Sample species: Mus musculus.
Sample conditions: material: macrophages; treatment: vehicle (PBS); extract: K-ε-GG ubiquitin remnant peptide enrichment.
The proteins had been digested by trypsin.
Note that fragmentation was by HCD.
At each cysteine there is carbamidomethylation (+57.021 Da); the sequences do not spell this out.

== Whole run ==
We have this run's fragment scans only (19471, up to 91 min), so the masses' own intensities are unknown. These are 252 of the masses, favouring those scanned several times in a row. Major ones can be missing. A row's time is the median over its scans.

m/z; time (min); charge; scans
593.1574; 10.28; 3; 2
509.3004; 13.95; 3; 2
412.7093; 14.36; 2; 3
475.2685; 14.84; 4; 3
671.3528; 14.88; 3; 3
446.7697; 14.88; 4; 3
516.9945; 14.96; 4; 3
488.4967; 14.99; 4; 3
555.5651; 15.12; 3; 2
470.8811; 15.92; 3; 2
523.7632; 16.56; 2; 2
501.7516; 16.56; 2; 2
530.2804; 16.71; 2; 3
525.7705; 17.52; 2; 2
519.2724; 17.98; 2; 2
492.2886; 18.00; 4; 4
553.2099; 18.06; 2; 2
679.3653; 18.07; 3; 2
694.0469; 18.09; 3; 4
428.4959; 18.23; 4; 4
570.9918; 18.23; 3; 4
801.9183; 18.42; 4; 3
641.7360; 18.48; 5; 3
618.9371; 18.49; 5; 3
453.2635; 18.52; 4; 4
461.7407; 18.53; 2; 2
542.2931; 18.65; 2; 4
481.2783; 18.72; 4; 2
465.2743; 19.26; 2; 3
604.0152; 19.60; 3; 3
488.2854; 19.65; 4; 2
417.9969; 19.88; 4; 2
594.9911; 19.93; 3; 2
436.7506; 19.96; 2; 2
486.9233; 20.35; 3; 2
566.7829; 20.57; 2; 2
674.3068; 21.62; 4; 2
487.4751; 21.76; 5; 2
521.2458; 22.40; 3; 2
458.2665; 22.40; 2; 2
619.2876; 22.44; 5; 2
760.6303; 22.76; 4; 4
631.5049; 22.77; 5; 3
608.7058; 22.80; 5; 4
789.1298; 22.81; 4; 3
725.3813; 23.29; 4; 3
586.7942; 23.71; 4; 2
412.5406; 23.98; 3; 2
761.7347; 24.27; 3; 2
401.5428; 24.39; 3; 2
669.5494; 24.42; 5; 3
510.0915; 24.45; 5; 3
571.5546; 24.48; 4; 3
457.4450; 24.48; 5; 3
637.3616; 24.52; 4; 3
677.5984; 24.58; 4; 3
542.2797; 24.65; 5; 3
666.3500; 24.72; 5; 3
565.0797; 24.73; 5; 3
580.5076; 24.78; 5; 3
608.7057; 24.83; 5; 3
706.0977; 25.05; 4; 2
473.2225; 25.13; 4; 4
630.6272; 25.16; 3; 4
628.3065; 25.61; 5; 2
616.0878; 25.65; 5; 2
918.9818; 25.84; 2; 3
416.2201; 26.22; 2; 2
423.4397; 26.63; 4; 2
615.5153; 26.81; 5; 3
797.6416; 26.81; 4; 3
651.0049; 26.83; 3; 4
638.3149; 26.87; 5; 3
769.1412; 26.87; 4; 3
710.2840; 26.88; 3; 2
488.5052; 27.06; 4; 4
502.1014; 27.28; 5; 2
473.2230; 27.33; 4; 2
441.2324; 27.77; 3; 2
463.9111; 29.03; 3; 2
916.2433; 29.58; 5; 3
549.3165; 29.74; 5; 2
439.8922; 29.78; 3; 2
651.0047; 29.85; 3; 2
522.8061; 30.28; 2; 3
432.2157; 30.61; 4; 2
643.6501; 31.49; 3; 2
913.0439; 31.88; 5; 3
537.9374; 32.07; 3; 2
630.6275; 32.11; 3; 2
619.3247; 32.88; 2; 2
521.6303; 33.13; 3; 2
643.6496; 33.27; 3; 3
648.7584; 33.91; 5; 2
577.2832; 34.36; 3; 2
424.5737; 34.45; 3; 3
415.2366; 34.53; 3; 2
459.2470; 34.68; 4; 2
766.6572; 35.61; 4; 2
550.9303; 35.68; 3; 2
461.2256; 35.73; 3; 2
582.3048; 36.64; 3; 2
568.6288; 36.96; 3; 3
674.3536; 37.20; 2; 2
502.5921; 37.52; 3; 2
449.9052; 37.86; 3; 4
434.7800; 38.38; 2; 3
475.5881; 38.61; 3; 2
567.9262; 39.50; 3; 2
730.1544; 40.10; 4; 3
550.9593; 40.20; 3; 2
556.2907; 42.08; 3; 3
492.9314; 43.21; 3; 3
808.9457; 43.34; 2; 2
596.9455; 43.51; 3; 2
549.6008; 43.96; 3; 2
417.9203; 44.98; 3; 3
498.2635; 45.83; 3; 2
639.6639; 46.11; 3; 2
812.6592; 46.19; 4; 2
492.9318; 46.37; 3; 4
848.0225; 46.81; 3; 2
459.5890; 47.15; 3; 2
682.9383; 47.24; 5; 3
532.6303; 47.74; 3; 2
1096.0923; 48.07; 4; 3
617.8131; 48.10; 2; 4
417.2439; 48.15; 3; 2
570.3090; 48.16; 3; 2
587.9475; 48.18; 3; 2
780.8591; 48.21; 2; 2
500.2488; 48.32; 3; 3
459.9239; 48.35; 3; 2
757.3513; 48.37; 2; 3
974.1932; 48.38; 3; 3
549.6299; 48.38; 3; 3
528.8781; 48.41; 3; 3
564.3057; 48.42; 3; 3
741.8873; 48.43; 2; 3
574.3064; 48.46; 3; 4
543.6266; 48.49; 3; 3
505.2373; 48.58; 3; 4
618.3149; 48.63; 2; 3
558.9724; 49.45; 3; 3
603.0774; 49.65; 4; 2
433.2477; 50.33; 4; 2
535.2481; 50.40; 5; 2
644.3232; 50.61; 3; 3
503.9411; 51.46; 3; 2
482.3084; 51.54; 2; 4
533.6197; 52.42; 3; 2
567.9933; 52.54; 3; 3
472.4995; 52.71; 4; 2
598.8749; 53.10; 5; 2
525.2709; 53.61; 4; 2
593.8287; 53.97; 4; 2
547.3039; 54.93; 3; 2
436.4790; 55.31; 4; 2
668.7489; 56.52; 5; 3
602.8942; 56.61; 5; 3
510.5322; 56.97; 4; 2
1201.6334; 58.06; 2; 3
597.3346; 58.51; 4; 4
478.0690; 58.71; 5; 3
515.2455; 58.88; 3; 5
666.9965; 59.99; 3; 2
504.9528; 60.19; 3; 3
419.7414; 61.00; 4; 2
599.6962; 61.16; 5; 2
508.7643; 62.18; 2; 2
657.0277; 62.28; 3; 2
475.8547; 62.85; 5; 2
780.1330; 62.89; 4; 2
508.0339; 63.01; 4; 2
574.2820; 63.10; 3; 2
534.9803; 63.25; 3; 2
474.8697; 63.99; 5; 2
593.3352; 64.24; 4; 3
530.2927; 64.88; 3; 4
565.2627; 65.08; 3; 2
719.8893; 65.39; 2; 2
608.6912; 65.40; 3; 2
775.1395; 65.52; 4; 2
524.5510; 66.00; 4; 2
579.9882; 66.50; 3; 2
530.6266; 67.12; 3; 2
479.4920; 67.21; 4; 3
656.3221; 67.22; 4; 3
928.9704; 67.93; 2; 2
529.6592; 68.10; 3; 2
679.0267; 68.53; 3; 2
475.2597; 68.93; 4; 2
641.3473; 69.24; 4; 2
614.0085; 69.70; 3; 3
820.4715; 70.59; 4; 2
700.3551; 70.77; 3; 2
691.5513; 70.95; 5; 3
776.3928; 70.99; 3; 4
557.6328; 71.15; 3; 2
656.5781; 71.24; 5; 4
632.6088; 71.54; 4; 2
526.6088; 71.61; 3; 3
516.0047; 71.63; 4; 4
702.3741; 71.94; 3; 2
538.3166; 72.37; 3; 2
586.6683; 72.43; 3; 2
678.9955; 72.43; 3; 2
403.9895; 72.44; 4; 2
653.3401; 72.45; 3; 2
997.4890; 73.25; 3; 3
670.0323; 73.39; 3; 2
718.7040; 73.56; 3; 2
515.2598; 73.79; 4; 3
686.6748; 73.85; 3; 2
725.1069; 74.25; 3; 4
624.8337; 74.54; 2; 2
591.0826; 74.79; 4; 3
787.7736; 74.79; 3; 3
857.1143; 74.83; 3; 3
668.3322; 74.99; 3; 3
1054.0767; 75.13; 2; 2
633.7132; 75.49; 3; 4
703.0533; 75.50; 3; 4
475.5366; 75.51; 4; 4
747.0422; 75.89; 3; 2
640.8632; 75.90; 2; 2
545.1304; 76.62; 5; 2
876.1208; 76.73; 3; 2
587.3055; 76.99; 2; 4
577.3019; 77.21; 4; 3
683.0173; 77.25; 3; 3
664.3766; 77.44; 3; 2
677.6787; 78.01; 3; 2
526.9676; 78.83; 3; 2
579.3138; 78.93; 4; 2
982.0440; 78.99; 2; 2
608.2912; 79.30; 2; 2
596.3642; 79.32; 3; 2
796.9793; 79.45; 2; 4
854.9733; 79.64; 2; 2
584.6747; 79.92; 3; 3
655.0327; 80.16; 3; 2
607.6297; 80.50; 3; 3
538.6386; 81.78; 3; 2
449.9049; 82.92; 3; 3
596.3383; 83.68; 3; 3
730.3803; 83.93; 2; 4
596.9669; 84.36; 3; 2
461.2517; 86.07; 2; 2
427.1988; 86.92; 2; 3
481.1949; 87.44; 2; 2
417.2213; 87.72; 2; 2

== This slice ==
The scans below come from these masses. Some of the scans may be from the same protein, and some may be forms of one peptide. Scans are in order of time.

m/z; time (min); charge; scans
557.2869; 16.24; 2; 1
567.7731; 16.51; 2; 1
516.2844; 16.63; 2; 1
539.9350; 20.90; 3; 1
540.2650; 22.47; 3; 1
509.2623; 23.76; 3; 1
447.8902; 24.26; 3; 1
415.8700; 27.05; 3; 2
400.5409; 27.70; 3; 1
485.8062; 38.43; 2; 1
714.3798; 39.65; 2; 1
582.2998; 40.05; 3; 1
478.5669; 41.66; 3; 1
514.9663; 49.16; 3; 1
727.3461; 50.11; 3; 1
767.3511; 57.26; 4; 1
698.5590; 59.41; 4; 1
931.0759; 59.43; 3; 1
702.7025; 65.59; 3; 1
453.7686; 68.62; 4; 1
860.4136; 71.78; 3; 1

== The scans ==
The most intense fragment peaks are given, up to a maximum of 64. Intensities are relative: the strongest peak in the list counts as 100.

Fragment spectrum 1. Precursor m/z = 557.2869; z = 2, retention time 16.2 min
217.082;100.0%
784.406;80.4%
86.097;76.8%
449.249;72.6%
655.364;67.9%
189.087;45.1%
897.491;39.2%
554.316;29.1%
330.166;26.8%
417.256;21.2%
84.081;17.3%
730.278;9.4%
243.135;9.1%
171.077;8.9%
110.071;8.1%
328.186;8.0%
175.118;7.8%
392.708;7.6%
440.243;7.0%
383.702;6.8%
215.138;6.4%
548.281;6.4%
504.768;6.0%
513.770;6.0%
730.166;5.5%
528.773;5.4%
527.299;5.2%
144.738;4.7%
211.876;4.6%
Hits: {"SEIETHK(+114.04)R": "near certain, 99%"}
Source protein: Interferon-induced very large GTPase 1 (Gvin1, Q80SU7)
Matched peaks: 86.097 Imm-L/I, 110.071 Imm-H, 175.118 y1, 189.087 a2, 215.138 int(EI-CO), 217.082 b2, 243.135 int(EI), 328.186 y4^2+, 330.166 b3, 383.702 y5-H2O^2+, 392.708 y5^2+, 417.256 y2, 440.243 y6-H2O^2+, 449.249 y6^2+, 504.768 y7-H2O^2+, 513.770 y7^2+, 548.281 prec-H2O^2+, 554.316 y3, 655.364 y4, 784.406 y5, 897.491 y6

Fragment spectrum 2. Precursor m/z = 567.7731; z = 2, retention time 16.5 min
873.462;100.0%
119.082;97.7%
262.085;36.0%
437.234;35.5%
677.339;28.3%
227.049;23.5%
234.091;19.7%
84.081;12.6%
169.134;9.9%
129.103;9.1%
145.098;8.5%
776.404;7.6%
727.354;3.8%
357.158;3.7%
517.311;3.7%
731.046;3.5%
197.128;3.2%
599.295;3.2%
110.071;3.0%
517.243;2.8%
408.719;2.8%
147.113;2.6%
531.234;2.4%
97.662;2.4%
Hits: {"TCPVCK(+114.04)QK": "near certain, 99%"}
Source protein: E3 ubiquitin-protein ligase RNF13 (Rnf13, O54965)
Matched peaks: 84.081 Imm-K-NH3, 129.103 y1-H2O, 147.113 y1, 169.134 int(PV-CO), 197.128 int(PV), 234.091 a2, 262.085 b2, 357.158 int(CPV), 437.234 y6^2+, 517.243 y7^2+, 517.311 y3, 531.234 int(CK(+114.04)Q), 599.295 int(PVCK(+114.04)), 677.339 y4, 727.354 int(PVCK(+114.04)Q), 776.404 y5, 873.462 y6

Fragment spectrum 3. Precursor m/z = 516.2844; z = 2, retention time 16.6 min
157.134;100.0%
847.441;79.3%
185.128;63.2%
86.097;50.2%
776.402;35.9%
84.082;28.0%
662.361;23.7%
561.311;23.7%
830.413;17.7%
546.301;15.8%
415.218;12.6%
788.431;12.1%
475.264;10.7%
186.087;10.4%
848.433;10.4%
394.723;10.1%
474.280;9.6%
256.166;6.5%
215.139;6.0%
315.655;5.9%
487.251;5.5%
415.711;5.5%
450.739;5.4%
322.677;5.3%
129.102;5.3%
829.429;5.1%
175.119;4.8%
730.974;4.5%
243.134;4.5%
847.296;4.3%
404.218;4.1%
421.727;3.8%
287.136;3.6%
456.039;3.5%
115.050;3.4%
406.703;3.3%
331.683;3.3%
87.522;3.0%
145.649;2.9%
Hits: {"AIANTSGK(+114.04)R": "near certain, 99%"}
Source protein: Interferon-induced very large GTPase 1 (Gvin1, Q80SU7)
Matched peaks: 86.097 Imm-L/I, 157.134 a2, 175.119 y1, 185.128 b2, 186.087 int(AN), 256.166 b3, 287.136 int(ANT), 322.677 y5-H2O^2+, 331.683 y5^2+, 415.218 y7-H2O^2+, 415.711 y7-NH3^2+, 474.280 y3, 561.311 y4, 662.361 y5, 776.402 y6, 829.429 y7-H2O, 830.413 y7-NH3, 847.441 y7

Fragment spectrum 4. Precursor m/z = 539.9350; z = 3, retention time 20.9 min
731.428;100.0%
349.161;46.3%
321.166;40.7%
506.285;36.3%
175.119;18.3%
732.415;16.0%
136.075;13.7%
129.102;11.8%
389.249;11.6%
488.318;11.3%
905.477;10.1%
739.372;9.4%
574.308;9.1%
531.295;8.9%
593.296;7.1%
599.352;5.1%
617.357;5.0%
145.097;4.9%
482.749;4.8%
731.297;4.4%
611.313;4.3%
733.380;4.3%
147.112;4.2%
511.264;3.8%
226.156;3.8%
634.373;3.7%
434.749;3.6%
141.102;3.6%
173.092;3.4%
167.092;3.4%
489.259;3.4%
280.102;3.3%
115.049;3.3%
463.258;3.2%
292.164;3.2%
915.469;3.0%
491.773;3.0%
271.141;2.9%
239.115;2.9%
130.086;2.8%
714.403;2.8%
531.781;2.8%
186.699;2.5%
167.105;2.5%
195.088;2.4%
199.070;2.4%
Hits: {"ATTHSLQM(+15.99)DEVK(+114.04)K": "near certain, 99%"}
Source protein: a variant or close relative of Interferon-induced very large GTPase 1 (Gvin1, Q80SU7)
Matched peaks: 129.102 y1-H2O, 130.086 y1-NH3, 145.097 a2, 147.112 y1, 173.092 b2, 389.249 y2, 488.318 y3, 593.296 b6-H2O, 599.352 y4-H2O, 611.313 b6, 617.357 y4, 739.372 b7

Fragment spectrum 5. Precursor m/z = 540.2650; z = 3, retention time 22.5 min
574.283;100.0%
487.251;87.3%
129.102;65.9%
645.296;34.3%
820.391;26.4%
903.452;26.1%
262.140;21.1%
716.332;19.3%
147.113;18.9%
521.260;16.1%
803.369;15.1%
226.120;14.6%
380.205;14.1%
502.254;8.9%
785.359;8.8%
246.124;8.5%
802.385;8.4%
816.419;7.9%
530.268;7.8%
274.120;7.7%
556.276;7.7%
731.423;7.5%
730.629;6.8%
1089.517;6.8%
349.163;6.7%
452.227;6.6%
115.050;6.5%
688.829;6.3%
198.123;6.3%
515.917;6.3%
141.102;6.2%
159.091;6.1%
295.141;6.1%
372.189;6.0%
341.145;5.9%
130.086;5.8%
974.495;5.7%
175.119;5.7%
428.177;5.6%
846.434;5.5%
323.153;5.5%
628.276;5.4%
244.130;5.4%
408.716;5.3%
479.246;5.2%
Hits: {"KSWQDASK(+114.04)SPQDK": "near certain, 99%"}
Source protein: Interferon-induced very large GTPase 1 (Gvin1, Q80SU7)
Matched peaks: 129.102 y1-H2O, 130.086 y1-NH3, 147.113 y1, 159.091 Imm-W, 198.123 b2-H2O, 226.120 int(PQ), 244.130 y4^2+, 246.124 int(SW-CO), 262.140 y2, 274.120 int(SW), 323.153 b5^2+, 341.145 int(PQD), 372.189 y3-H2O, 408.716 y6^2+, 428.177 int(SPQD), 452.227 y7^2+, 487.251 y4, 530.268 b4, 556.276 y5-H2O, 574.283 y5, 628.276 b5-NH3, 645.296 b5, 716.332 b6, 785.359 b7-H2O, 803.369 b7, 816.419 y6, 903.452 y7, 974.495 y8, 1089.517 y9

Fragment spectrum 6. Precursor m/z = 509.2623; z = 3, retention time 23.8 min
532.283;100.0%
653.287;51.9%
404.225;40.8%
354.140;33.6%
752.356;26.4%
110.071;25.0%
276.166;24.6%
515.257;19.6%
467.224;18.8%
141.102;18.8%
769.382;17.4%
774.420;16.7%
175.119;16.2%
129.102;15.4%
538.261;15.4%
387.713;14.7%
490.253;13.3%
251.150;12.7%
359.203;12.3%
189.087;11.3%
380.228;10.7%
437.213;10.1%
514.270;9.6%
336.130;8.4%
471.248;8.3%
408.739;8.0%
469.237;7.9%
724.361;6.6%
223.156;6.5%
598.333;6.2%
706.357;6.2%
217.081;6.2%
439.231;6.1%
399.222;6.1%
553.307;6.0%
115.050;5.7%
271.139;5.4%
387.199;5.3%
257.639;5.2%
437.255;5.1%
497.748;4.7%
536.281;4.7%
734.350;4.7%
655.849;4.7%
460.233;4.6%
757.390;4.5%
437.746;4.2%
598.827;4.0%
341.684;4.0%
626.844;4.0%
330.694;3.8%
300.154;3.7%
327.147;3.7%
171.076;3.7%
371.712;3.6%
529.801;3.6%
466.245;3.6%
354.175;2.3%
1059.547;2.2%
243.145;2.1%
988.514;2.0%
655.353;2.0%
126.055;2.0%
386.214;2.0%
Hits: {"SEHLADVK(+114.04)QQTR": "near certain, 99%"}
Source protein: Interferon-induced very large GTPase 1 (Gvin1, Q80SU7)
Matched peaks: 110.071 Imm-H, 175.119 y1, 189.087 a2, 217.081 b2, 223.156 int(HL-CO), 251.150 int(HL), 257.639 y4-H2O^2+, 276.166 y2, 300.154 int(LAD), 327.147 b6^2+, 336.130 b3-H2O, 354.140 b3, 386.214 y3-H2O, 387.199 y3-NH3, 387.713 y5^2+, 399.222 int(LADV), 404.225 y3, 437.213 int(HLAD), 439.231 a4, 467.224 b4, 497.748 b8^2+, 514.270 y4-H2O, 515.257 y4-NH3, 532.283 y4, 538.261 b5, 598.333 int(VK(+114.04)QQ), 653.287 b6, 655.353 y10^2+, 724.361 a7, 734.350 b7-H2O, 752.356 b7, 757.390 y5-NH3, 774.420 y5, 988.514 y7, 1059.547 y8

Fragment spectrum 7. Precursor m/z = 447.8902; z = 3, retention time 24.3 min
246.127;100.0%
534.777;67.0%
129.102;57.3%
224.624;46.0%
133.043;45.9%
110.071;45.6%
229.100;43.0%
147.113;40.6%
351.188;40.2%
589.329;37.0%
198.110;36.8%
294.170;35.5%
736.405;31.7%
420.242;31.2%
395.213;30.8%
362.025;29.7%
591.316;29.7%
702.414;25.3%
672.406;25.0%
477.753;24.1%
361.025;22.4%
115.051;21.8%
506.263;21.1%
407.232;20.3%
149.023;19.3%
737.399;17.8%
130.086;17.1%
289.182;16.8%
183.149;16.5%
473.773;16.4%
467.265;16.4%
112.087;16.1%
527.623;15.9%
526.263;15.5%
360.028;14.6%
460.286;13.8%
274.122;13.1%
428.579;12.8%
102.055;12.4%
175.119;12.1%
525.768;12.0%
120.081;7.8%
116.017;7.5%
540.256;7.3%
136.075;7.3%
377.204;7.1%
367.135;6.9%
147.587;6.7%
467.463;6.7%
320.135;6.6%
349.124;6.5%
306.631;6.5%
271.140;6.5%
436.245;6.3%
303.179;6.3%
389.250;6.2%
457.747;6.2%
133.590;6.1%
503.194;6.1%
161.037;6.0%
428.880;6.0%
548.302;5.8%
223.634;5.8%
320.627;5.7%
Hits: {"CLNDHLEAK(+114.04)K": "near certain, 99%"}
Source protein: Nuclear receptor coactivator 4 (Ncoa4, Q5U4H9)
Matched peaks: 102.055 Imm-E, 110.071 Imm-H, 129.102 y1-H2O, 130.086 y1-NH3, 133.043 a1, 147.113 y1, 246.127 a2, 274.122 b2, 320.627 b5^2+, 367.135 int(NDH), 389.250 y2, 420.242 y6^2+, 460.286 y3, 477.753 y7^2+, 503.194 b4, 525.768 y8-H2O^2+, 526.263 y8-NH3^2+, 534.777 y8^2+, 589.329 y4, 591.316 y9^2+, 702.414 y5

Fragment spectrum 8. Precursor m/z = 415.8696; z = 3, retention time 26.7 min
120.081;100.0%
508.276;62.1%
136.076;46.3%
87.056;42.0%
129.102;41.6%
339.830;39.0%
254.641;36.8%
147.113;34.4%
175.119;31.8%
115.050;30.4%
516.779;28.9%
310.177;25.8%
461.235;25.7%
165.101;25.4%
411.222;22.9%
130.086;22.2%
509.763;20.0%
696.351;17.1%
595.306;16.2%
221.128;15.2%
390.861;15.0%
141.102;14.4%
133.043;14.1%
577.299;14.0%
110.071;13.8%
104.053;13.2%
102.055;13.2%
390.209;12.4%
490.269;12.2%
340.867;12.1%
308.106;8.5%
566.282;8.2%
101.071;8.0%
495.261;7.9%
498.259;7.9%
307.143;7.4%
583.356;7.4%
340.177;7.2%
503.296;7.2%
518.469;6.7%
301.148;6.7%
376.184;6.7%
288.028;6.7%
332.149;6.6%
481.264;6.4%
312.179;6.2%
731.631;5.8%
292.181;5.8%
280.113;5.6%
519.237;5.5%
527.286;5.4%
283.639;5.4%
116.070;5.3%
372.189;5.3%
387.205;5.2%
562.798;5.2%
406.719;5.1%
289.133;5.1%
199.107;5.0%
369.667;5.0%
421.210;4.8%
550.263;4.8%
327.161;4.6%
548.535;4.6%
Hits: {"FCK(+114.04)TSPTYK": "near certain, 99%"}
Source protein: Interferon-induced very large GTPase 1 (Gvin1, Q80SU7)
Matched peaks: 120.081 Imm-F, 129.102 y1-H2O, 130.086 y1-NH3, 133.043 Imm-C(cam), 136.076 Imm-Y, 147.113 y1, 199.107 int(PT), 254.641 y4^2+, 280.113 a2, 308.106 b2, 310.177 y2, 369.667 b5^2+, 411.222 y3, 461.235 y7-NH3^2+, 490.269 y4-H2O, 508.276 y4, 577.299 y5-H2O, 595.306 y5, 696.351 y6

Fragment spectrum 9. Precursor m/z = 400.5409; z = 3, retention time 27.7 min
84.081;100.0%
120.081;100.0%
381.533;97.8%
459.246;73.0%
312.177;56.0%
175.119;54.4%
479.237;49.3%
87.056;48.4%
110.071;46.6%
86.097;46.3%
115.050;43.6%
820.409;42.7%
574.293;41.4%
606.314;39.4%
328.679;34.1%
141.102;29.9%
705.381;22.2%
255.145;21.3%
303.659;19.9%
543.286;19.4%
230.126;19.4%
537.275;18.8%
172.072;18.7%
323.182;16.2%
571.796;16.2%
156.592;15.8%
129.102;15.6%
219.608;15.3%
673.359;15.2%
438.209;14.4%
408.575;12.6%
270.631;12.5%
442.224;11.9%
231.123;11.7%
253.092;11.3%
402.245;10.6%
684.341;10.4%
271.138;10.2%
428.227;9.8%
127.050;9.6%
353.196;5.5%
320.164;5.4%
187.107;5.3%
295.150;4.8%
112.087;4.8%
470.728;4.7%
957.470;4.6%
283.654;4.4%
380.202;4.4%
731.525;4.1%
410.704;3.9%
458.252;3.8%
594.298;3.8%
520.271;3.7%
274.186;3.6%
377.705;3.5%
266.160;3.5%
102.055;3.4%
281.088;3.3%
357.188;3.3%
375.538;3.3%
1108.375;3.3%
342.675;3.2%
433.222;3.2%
Hits: {"K(+114.04)HDVFFHR": "near certain, 99%"}
Source protein: Interferon-induced very large GTPase 1 (Gvin1, Q80SU7)
Matched peaks: 110.071 Imm-H, 112.087 Imm-R-NH3, 120.081 Imm-F, 156.592 y2^2+, 175.119 y1, 230.126 y3^2+, 253.092 int(HD), 295.150 y2-NH3, 303.659 y4^2+, 312.177 y2, 353.196 y5^2+, 380.202 b2, 410.704 y6^2+, 442.224 y3-NH3, 459.246 y3, 470.728 y7-NH3^2+, 479.237 y7^2+, 594.298 b4, 606.314 y4, 705.381 y5, 820.409 y6, 957.470 y7

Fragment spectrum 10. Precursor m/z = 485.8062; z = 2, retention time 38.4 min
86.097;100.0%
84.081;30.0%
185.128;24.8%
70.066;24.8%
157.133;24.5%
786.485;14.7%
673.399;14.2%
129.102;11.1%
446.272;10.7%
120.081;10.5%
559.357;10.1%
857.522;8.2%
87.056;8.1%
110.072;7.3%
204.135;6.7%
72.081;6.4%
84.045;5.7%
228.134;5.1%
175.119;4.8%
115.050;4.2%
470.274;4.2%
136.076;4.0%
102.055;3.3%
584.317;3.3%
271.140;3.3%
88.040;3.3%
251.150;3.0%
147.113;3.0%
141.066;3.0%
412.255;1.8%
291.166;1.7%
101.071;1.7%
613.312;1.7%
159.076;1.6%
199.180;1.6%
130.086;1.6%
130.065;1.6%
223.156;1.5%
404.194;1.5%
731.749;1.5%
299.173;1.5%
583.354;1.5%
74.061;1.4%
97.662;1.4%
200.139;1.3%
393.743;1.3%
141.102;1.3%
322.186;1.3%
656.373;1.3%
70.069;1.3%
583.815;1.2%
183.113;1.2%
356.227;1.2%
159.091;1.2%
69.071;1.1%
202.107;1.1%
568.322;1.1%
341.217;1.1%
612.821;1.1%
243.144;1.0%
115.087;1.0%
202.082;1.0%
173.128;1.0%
Hits: {"LALNLK(+114.04)GK": "near certain, 99%"}
Source protein: Interferon-induced very large GTPase 1 (Gvin1, Q80SU7)
Matched peaks: 84.081 Imm-K-NH3, 86.097 Imm-L/I, 87.056 Imm-N, 129.102 y1-H2O, 130.086 y1-NH3, 147.113 y1, 157.133 a2, 185.128 b2, 200.139 int(LN-CO), 204.135 y2, 228.134 int(LN), 299.173 int(ALN), 341.217 int(LNL), 356.227 int(LK(+114.04)), 393.743 y6^2+, 412.255 b4, 446.272 y3, 470.274 int(NLK(+114.04)), 559.357 y4, 583.354 int(LNLK(+114.04)), 656.373 y5-NH3, 673.399 y5, 786.485 y6, 857.522 y7

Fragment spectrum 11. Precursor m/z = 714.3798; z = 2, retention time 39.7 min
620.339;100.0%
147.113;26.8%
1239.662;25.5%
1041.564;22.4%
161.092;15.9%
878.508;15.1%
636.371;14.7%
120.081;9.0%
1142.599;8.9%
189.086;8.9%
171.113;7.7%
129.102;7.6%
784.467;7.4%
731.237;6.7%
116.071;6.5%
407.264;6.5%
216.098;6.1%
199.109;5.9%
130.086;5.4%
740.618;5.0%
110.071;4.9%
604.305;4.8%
Hits: {"TSPTYK(+114.04)TQFIK": "near certain, 99%"}
Source protein: Interferon-induced very large GTPase 1 (Gvin1, Q80SU7)
Matched peaks: 120.081 Imm-F, 129.102 y1-H2O, 130.086 y1-NH3, 147.113 y1, 161.092 a2, 171.113 int(PT-CO), 189.086 b2, 199.109 int(PT), 407.264 y3, 604.305 int(PTYK(+114.04)), 620.339 y9^2+, 636.371 y5, 878.508 y6, 1041.564 y7, 1239.662 y9

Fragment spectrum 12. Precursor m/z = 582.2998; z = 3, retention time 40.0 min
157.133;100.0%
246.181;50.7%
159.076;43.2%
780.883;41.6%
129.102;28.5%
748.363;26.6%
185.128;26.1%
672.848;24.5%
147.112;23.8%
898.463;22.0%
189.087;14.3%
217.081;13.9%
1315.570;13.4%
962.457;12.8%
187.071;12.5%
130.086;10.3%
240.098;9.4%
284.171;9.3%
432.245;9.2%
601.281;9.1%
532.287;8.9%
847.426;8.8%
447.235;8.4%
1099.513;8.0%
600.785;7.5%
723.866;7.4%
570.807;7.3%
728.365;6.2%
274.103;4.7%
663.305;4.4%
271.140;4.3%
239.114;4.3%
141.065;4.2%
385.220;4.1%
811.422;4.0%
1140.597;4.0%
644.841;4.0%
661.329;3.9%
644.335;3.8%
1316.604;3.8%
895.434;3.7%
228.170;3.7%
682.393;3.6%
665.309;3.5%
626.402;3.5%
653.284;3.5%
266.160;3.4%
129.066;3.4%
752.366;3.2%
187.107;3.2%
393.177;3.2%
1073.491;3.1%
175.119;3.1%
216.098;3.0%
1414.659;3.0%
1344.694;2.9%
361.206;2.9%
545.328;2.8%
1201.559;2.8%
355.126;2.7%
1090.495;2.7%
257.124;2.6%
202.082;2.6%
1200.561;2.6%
Hits: {"AISEGFK(+114.04)SEHLADVK": "near certain, 99%"}
Source protein: Interferon-induced very large GTPase 1 (Gvin1, Q80SU7)
Matched peaks: 129.102 y1-H2O, 130.086 y1-NH3, 147.112 y1, 157.133 a2, 159.076 int(EG-CO), 185.128 b2, 187.071 int(EG), 189.087 int(SE-CO), 217.081 int(SE), 228.170 y2-H2O, 246.181 y2, 274.103 int(SEG), 361.206 y3, 432.245 y4, 447.235 int(GFK(+114.04)), 545.328 y5, 570.807 y9^2+, 600.785 b10^2+, 644.335 y10^2+, 644.841 y10^2+ isotope, 672.848 y11^2+, 682.393 y6, 728.365 y12-H2O^2+, 780.883 y13^2+, 811.422 y7, 847.426 b7, 898.463 y8, 1140.597 y9, 1200.561 b10, 1201.559 b10 isotope, 1344.694 y11

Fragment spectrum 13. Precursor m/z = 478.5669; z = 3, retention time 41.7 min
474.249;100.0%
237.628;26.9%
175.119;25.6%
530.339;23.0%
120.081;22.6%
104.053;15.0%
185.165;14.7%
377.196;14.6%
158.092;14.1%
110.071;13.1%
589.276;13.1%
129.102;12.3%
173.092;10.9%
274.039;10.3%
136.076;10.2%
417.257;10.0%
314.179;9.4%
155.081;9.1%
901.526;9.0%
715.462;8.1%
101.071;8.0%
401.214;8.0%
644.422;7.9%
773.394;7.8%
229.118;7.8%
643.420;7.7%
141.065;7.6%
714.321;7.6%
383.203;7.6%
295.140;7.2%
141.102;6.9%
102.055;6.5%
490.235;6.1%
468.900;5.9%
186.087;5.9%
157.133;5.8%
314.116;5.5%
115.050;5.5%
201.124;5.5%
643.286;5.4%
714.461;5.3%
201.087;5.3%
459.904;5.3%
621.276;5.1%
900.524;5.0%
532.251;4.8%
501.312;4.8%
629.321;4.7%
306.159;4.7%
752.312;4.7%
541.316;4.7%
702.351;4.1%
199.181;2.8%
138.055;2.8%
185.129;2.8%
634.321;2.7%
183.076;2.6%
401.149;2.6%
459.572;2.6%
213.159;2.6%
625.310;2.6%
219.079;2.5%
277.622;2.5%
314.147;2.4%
Hits: {"EAMSK(+114.04)ALDPAMR": "near certain, 99%"}
Source protein: Interferon-induced very large GTPase 1 (Gvin1, Q80SU7)
Matched peaks: 102.055 a1, 104.053 Imm-M, 157.133 int(AL-CO), 158.092 y1-NH3, 173.092 a2, 175.119 y1, 183.076 b2-H2O, 185.129 int(AL), 201.087 b2, 201.124 int(LD-CO), 219.079 int(MS), 229.118 int(LD), 237.628 y4^2+, 295.140 y5^2+, 306.159 y2, 314.116 b3-H2O, 377.196 y3, 383.203 int(SK(+114.04)A-H2O), 401.149 b4-H2O, 401.214 int(SK(+114.04)A), 474.249 y4, 532.251 int(AMSK(+114.04)), 589.276 y5, 643.286 b5-H2O, 714.321 b6-H2O, 773.394 y7

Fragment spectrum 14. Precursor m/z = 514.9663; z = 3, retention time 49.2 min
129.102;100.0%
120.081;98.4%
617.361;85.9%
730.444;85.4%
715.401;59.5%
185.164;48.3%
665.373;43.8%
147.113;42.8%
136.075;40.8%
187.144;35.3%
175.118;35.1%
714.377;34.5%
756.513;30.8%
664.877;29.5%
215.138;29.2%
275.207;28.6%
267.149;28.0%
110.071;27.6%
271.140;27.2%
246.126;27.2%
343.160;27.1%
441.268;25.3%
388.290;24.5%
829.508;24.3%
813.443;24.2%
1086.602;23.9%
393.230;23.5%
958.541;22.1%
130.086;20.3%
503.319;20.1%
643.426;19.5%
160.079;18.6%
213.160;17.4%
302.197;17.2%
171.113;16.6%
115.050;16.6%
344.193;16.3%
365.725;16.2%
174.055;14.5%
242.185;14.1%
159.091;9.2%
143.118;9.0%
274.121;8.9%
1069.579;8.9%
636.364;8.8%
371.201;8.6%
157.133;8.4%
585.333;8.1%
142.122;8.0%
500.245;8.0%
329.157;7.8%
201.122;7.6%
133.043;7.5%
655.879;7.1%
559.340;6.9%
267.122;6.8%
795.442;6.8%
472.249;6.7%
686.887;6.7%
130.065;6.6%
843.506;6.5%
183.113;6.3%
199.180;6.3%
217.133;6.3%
Hits: {"ITK(+114.04)QEVLNDLKK": "near certain, 99%"}
Source protein: Interferon-induced very large GTPase 1 (Gvin1, Q80SU7)
Matched peaks: 129.102 y1-H2O, 130.086 y1-NH3, 147.113 y1, 185.164 int(VL-CO), 187.144 a2, 213.160 int(VL), 215.138 b2, 242.185 int(LK), 275.207 y2, 343.160 int(LND), 344.193 int(TK(+114.04)), 365.725 y6^2+, 371.201 int(K(+114.04)Q), 388.290 y3, 472.249 int(TK(+114.04)Q), 500.245 int(K(+114.04)QE), 503.319 y4, 585.333 b4, 617.361 y5, 655.879 y10-H2O^2+, 664.877 y10^2+, 665.373 y10^2+ isotope, 714.377 b5, 715.401 y11^2+, 730.444 y6, 813.443 b6, 829.508 y7, 1069.579 y9-NH3, 1086.602 y9

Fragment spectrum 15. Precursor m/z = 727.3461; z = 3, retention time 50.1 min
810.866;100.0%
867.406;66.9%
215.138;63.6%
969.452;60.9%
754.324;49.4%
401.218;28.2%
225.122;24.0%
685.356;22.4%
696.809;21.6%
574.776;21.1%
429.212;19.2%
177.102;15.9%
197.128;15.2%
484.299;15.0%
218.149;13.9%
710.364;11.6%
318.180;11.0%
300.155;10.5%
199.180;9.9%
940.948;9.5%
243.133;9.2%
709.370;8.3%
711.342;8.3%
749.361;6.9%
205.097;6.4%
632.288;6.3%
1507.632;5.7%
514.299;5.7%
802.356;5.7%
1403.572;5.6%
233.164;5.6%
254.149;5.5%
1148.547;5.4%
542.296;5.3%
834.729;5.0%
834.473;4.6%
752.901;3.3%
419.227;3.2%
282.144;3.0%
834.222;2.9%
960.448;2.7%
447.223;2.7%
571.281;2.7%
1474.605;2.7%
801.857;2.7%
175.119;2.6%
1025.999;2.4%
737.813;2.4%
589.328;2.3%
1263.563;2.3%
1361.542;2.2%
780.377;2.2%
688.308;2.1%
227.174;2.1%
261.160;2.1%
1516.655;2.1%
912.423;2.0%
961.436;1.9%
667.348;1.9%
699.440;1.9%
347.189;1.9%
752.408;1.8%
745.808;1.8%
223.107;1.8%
Hits: {"ELGFIIDEDQRDCK(+114.04)EAK": "very likely, 95%"}
Source protein: Interferon-induced very large GTPase 1 (Gvin1, Q80SU7)
Matched peaks: 177.102 int(GF-CO), 199.180 int(II-CO), 205.097 int(GF), 215.138 a2, 218.149 y2, 225.122 b2-H2O, 227.174 int(II), 233.164 int(FI-CO), 243.133 b2, 261.160 int(FI), 282.144 b3-H2O, 300.155 b3, 318.180 int(LGF), 347.189 y3, 419.227 a4, 429.212 b4-H2O, 447.223 b4, 542.296 b5-H2O, 574.776 y8^2+, 589.328 y4, 632.288 y9^2+, 696.809 y10^2+, 745.808 y11-NH3^2+, 749.361 y5, 754.324 y11^2+, 801.857 y12-H2O^2+, 802.356 y12-NH3^2+, 810.866 y12^2+, 867.406 y13^2+, 940.948 y14^2+, 960.448 y15-H2O^2+, 969.452 y15^2+, 1025.999 y16^2+, 1148.547 y8, 1263.563 y9, 1507.632 y11

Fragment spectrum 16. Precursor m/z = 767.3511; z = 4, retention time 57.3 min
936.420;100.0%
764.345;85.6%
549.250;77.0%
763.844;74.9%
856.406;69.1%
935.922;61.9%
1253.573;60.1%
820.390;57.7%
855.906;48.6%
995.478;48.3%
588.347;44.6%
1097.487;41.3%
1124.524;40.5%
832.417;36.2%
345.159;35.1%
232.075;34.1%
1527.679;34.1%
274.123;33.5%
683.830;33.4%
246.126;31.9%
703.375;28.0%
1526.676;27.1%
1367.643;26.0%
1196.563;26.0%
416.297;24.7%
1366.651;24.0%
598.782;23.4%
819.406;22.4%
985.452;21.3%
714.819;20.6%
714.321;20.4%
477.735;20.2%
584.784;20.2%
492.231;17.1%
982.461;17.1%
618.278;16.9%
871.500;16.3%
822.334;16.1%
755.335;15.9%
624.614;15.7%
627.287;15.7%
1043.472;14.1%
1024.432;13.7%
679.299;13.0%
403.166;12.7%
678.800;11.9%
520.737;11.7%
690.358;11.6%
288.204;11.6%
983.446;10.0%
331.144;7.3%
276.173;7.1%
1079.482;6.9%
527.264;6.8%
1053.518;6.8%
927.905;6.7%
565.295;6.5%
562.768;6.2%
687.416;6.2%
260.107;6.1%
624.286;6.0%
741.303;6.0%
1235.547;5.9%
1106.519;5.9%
Hits: {"FKK(+114.04)GDEYDVCAICLEEYEDGDKLR": "likely, 70%", "FK(+114.04)KGDEYDVCAICLEEYEDGDKLR": "long shot, 30%"}
Localization is not certain.
Source protein: E3 ubiquitin-protein ligase RNF13 (Rnf13, O54965)
Matched peaks for the leading candidate: 232.075 int(CA), 246.126 int(IC-CO), 260.107 int(VC), 274.123 int(IC), 276.173 b2, 288.204 y2, 331.144 int(VCA), 345.159 int(CAI), 403.166 int(CLE), 416.297 y3, 549.250 b8^2+, 562.768 y9^2+, 588.347 y5, 598.782 b9^2+, 618.278 y10-H2O^2+, 624.286 y15^3+, 627.287 y10^2+, 678.800 b10^2+, 679.299 b10^2+ isotope, 683.830 y11^2+, 690.358 b5, 703.375 y6, 714.321 b11^2+, 714.819 b11^2+ isotope, 755.335 y12-NH3^2+, 763.844 y12^2+, 764.345 y12^2+ isotope, 819.406 b6, 820.390 y13^2+, 832.417 y7, 855.906 y14^2+, 856.406 y14^2+ isotope, 935.922 y15^2+, 936.420 y15^2+ isotope, 982.461 b7, 985.452 y16^2+, 995.478 y8, 1079.482 b8-H2O, 1097.487 b8, 1106.519 y9-H2O, 1124.524 y9, 1196.563 b9, 1235.547 y10-H2O, 1253.573 y10, 1366.651 y11, 1367.643 y11 isotope, 1526.676 y12, 1527.679 y12 isotope

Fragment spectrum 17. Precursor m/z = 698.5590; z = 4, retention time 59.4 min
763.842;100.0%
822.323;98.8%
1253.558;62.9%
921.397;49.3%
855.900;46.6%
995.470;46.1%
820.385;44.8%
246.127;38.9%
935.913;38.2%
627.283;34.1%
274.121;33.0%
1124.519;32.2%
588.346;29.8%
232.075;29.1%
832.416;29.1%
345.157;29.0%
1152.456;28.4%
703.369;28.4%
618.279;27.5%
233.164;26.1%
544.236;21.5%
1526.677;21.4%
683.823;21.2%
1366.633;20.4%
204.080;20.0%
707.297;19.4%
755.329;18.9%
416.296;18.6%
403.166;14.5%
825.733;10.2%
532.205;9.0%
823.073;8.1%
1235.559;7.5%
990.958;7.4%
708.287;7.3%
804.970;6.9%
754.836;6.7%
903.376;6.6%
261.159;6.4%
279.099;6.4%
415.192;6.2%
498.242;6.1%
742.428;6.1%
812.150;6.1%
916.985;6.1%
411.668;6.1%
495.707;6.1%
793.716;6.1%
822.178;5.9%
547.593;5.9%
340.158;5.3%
Hits: {"K(+114.04)GDEYDVCAICLEEYEDGDKLR": "near certain, 99%"}
Source protein: E3 ubiquitin-protein ligase RNF13 (Rnf13, O54965)
Matched peaks: 204.080 int(CA-CO), 232.075 int(CA), 246.127 int(IC-CO), 274.121 int(IC), 345.157 int(CAI), 403.166 int(CLE), 411.668 b6^2+, 415.192 b3, 416.296 y3, 498.242 y8^2+, 532.205 b8-H2O^2+, 544.236 b4, 588.346 y5, 618.279 y10-H2O^2+, 627.283 y10^2+, 683.823 y11^2+, 703.369 y6, 707.297 b5, 754.836 y12-H2O^2+, 755.329 y12-NH3^2+, 763.842 y12^2+, 820.385 y13^2+, 822.323 b6, 832.416 y7, 855.900 y14^2+, 903.376 b7-H2O, 921.397 b7, 935.913 y15^2+, 995.470 y8, 1124.519 y9, 1152.456 b9, 1235.559 y10-H2O, 1253.558 y10, 1366.633 y11, 1526.677 y12

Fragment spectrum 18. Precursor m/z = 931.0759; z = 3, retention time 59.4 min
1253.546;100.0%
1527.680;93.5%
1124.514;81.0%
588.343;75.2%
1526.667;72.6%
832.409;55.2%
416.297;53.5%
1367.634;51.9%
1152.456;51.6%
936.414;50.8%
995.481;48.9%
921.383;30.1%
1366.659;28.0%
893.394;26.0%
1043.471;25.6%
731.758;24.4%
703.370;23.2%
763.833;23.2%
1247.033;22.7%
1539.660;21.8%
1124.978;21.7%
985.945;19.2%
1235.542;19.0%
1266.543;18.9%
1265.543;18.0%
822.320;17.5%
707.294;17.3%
Same neutral mass as scan 17, in a different charge state and at about the same time. Recurring here: that scan's y5, y6, y7, y8, y9, y10, y12 and y12^2+.
Hits: {"K(+114.04)GDEYDVCAICLEEYEDGDKLR": "near certain, 99%"}
Source protein: E3 ubiquitin-protein ligase RNF13 (Rnf13, O54965)
Matched peaks: 416.297 y3, 588.343 y5, 703.370 y6, 707.294 b5, 763.833 y12^2+, 822.320 b6, 832.409 y7, 893.394 a7, 921.383 b7, 995.481 y8, 1124.514 y9, 1152.456 b9, 1235.542 y10-H2O, 1253.546 y10, 1265.543 b10, 1266.543 b10 isotope, 1526.667 y12, 1527.680 y12 isotope

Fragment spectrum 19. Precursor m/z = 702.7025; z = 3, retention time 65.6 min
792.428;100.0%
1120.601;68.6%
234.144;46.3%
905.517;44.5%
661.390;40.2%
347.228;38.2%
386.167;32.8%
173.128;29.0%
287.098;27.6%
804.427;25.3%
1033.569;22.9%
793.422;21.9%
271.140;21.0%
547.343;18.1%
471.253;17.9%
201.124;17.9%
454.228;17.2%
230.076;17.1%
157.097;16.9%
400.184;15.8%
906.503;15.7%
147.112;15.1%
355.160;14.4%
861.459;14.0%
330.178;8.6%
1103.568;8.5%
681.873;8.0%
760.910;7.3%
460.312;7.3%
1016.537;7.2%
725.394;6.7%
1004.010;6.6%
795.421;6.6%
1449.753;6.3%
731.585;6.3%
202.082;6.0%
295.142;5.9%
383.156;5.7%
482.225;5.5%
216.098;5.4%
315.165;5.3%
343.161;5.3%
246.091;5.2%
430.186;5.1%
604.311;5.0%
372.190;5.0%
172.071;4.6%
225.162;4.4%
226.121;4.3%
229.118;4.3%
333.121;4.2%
Hits: {"VGNDLSASK(+114.04)SQIMNSLLSK": "near certain, 99%"}
Source protein: Interferon-induced very large GTPase 1 (Gvin1, Q80SU7)
Matched peaks: 147.112 y1, 157.097 b2, 172.071 int(GN), 173.128 int(LS-CO), 201.124 int(LS), 202.082 int(NS), 216.098 int(SQ), 229.118 int(DL), 230.076 int(ND), 234.144 y2, 246.091 int(MN), 271.140 b3, 287.098 int(GND), 315.165 int(NSL), 330.178 int(SK(+114.04)), 333.121 int(MNS), 343.161 int(NDL), 347.228 y3, 386.167 b4, 400.184 int(GNDL), 460.312 y4, 482.225 b5-NH3, 547.343 y5, 661.390 y6, 681.873 y11^2+, 725.394 y12^2+, 760.910 y13^2+, 792.428 y7, 795.421 y14-H2O^2+, 804.427 y14^2+, 905.517 y8, 1004.010 y18^2+, 1016.537 y9-NH3, 1033.569 y9, 1103.568 y10-NH3, 1120.601 y10

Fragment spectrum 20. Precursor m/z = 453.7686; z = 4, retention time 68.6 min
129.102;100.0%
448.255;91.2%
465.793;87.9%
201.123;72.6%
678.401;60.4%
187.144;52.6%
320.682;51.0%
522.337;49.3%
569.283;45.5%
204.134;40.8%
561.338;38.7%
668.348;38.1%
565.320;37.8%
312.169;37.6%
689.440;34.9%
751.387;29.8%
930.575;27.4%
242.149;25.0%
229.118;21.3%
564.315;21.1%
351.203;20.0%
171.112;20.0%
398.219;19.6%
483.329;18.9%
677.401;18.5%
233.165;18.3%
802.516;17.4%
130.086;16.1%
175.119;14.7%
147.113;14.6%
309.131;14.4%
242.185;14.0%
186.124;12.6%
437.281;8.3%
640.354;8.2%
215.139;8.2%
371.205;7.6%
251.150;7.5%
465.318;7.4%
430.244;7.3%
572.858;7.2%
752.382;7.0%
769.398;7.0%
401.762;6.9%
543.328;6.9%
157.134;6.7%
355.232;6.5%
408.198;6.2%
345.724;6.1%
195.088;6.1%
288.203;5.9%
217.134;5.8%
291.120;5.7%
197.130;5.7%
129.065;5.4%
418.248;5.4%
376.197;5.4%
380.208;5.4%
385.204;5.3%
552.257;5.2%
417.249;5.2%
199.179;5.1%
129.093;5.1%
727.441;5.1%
Hits: {"FLHGNVTLGALKLPFGK": "near certain, 99%"}
Source protein: Ubiquitin-like protein 3 (Ubl3, Q9Z2M6)
Matched peaks: 129.065 int(GA), 129.102 y1-H2O, 130.086 y1-NH3, 147.113 y1, 171.112 int(LG), 186.124 y2-H2O, 187.144 int(TL-CO), 195.088 int(HG), 197.130 int(TL-H2O), 201.123 int(VT), 204.134 y2, 215.139 int(TL), 233.165 a2, 242.149 int(LGA), 242.185 int(LK), 251.150 int(LH), 309.131 int(HGN), 351.203 y3, 355.232 int(LGAL), 376.197 b7-H2O^2+, 380.208 b3-H2O, 385.204 b7^2+, 398.219 b3, 401.762 y7^2+, 408.198 int(HGNV), 430.244 y4-H2O, 437.281 y8^2+, 448.255 y4, 465.793 y9^2+, 522.337 y10^2+, 552.257 b5-NH3, 561.338 y5, 569.283 b5, 572.858 y11^2+, 640.354 a6, 668.348 b6, 689.440 y6, 751.387 b7-H2O, 769.398 b7, 802.516 y7, 930.575 y9

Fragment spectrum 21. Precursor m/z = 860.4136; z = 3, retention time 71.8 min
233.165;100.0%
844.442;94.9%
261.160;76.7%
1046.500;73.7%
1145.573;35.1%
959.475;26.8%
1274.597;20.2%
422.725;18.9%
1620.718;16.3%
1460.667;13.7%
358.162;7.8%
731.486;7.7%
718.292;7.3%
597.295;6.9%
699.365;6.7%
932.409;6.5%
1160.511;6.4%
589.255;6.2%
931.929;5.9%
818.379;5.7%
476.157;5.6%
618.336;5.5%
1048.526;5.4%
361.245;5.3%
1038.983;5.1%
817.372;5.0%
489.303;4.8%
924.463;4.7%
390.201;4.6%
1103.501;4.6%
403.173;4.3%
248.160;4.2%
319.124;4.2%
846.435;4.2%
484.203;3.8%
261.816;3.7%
Hits: {"LFIEDVK(+114.04)CWEVSDPEEQLTK": "near certain, 99%"}
Source protein: Interferon-induced very large GTPase 1 (Gvin1, Q80SU7)
Matched peaks: 233.165 a2, 248.160 y2, 261.160 b2, 358.162 int(IED), 361.245 y3, 390.201 int(FIE), 403.173 int(K(+114.04)C), 422.725 y7^2+, 476.157 int(CWE), 484.203 int(PEEQ), 489.303 y4, 589.255 int(K(+114.04)CW), 699.365 b6-H2O, 844.442 y7, 931.929 y14^2+, 959.475 y8, 1038.983 y16^2+, 1046.500 y9, 1103.501 y17^2+, 1145.573 y10, 1274.597 y11, 1620.718 y13

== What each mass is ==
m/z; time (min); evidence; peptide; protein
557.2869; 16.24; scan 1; SEIETHK(+114.04)R; Gvin1
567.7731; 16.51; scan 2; TCPVCK(+114.04)QK; Rnf13
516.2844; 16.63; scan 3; AIANTSGK(+114.04)R; Gvin1
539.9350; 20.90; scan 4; ATTHSLQM(+15.99)DEVK(+114.04)K; a variant or close relative of Gvin1
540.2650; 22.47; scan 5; KSWQDASK(+114.04)SPQDK; Gvin1
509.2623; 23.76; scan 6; SEHLADVK(+114.04)QQTR; Gvin1
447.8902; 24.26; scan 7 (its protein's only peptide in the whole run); CLNDHLEAK(+114.04)K; Ncoa4 (rests on one peptide)
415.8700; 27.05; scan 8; FCK(+114.04)TSPTYK; Gvin1
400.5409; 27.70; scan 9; K(+114.04)HDVFFHR; Gvin1
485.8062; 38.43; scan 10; LALNLK(+114.04)GK; Gvin1
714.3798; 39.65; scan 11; TSPTYK(+114.04)TQFIK; Gvin1
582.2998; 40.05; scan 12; AISEGFK(+114.04)SEHLADVK; Gvin1
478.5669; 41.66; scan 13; EAMSK(+114.04)ALDPAMR; Gvin1
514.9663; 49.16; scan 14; ITK(+114.04)QEVLNDLKK; Gvin1
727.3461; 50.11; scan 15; ELGFIIDEDQRDCK(+114.04)EAK; Gvin1
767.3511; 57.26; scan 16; FKK(+114.04)GDEYDVCAICLEEYEDGDKLR (site uncertain); Rnf13
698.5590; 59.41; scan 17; K(+114.04)GDEYDVCAICLEEYEDGDKLR; Rnf13
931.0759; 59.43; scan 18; K(+114.04)GDEYDVCAICLEEYEDGDKLR; Rnf13
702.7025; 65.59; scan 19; VGNDLSASK(+114.04)SQIMNSLLSK; Gvin1
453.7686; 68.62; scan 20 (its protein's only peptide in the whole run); FLHGNVTLGALKLPFGK; Ubl3 (rests on one peptide)
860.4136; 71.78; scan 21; LFIEDVK(+114.04)CWEVSDPEEQLTK; Gvin1

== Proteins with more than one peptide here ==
- Scans 1, 3, 4, 5, 6, 8, 9, 10, 11, 12, 13, 14, 15, 19 and 21: 15 peptides of Interferon-induced very large GTPase 1 (Gvin1, Q80SU7) or of its close relatives.
- Scans 2, 16, 17 and 18: 3 peptides of E3 ubiquitin-protein ligase RNF13 (Rnf13, O54965). These scans cover residues 231-254 and 277-284 of its 381 residues.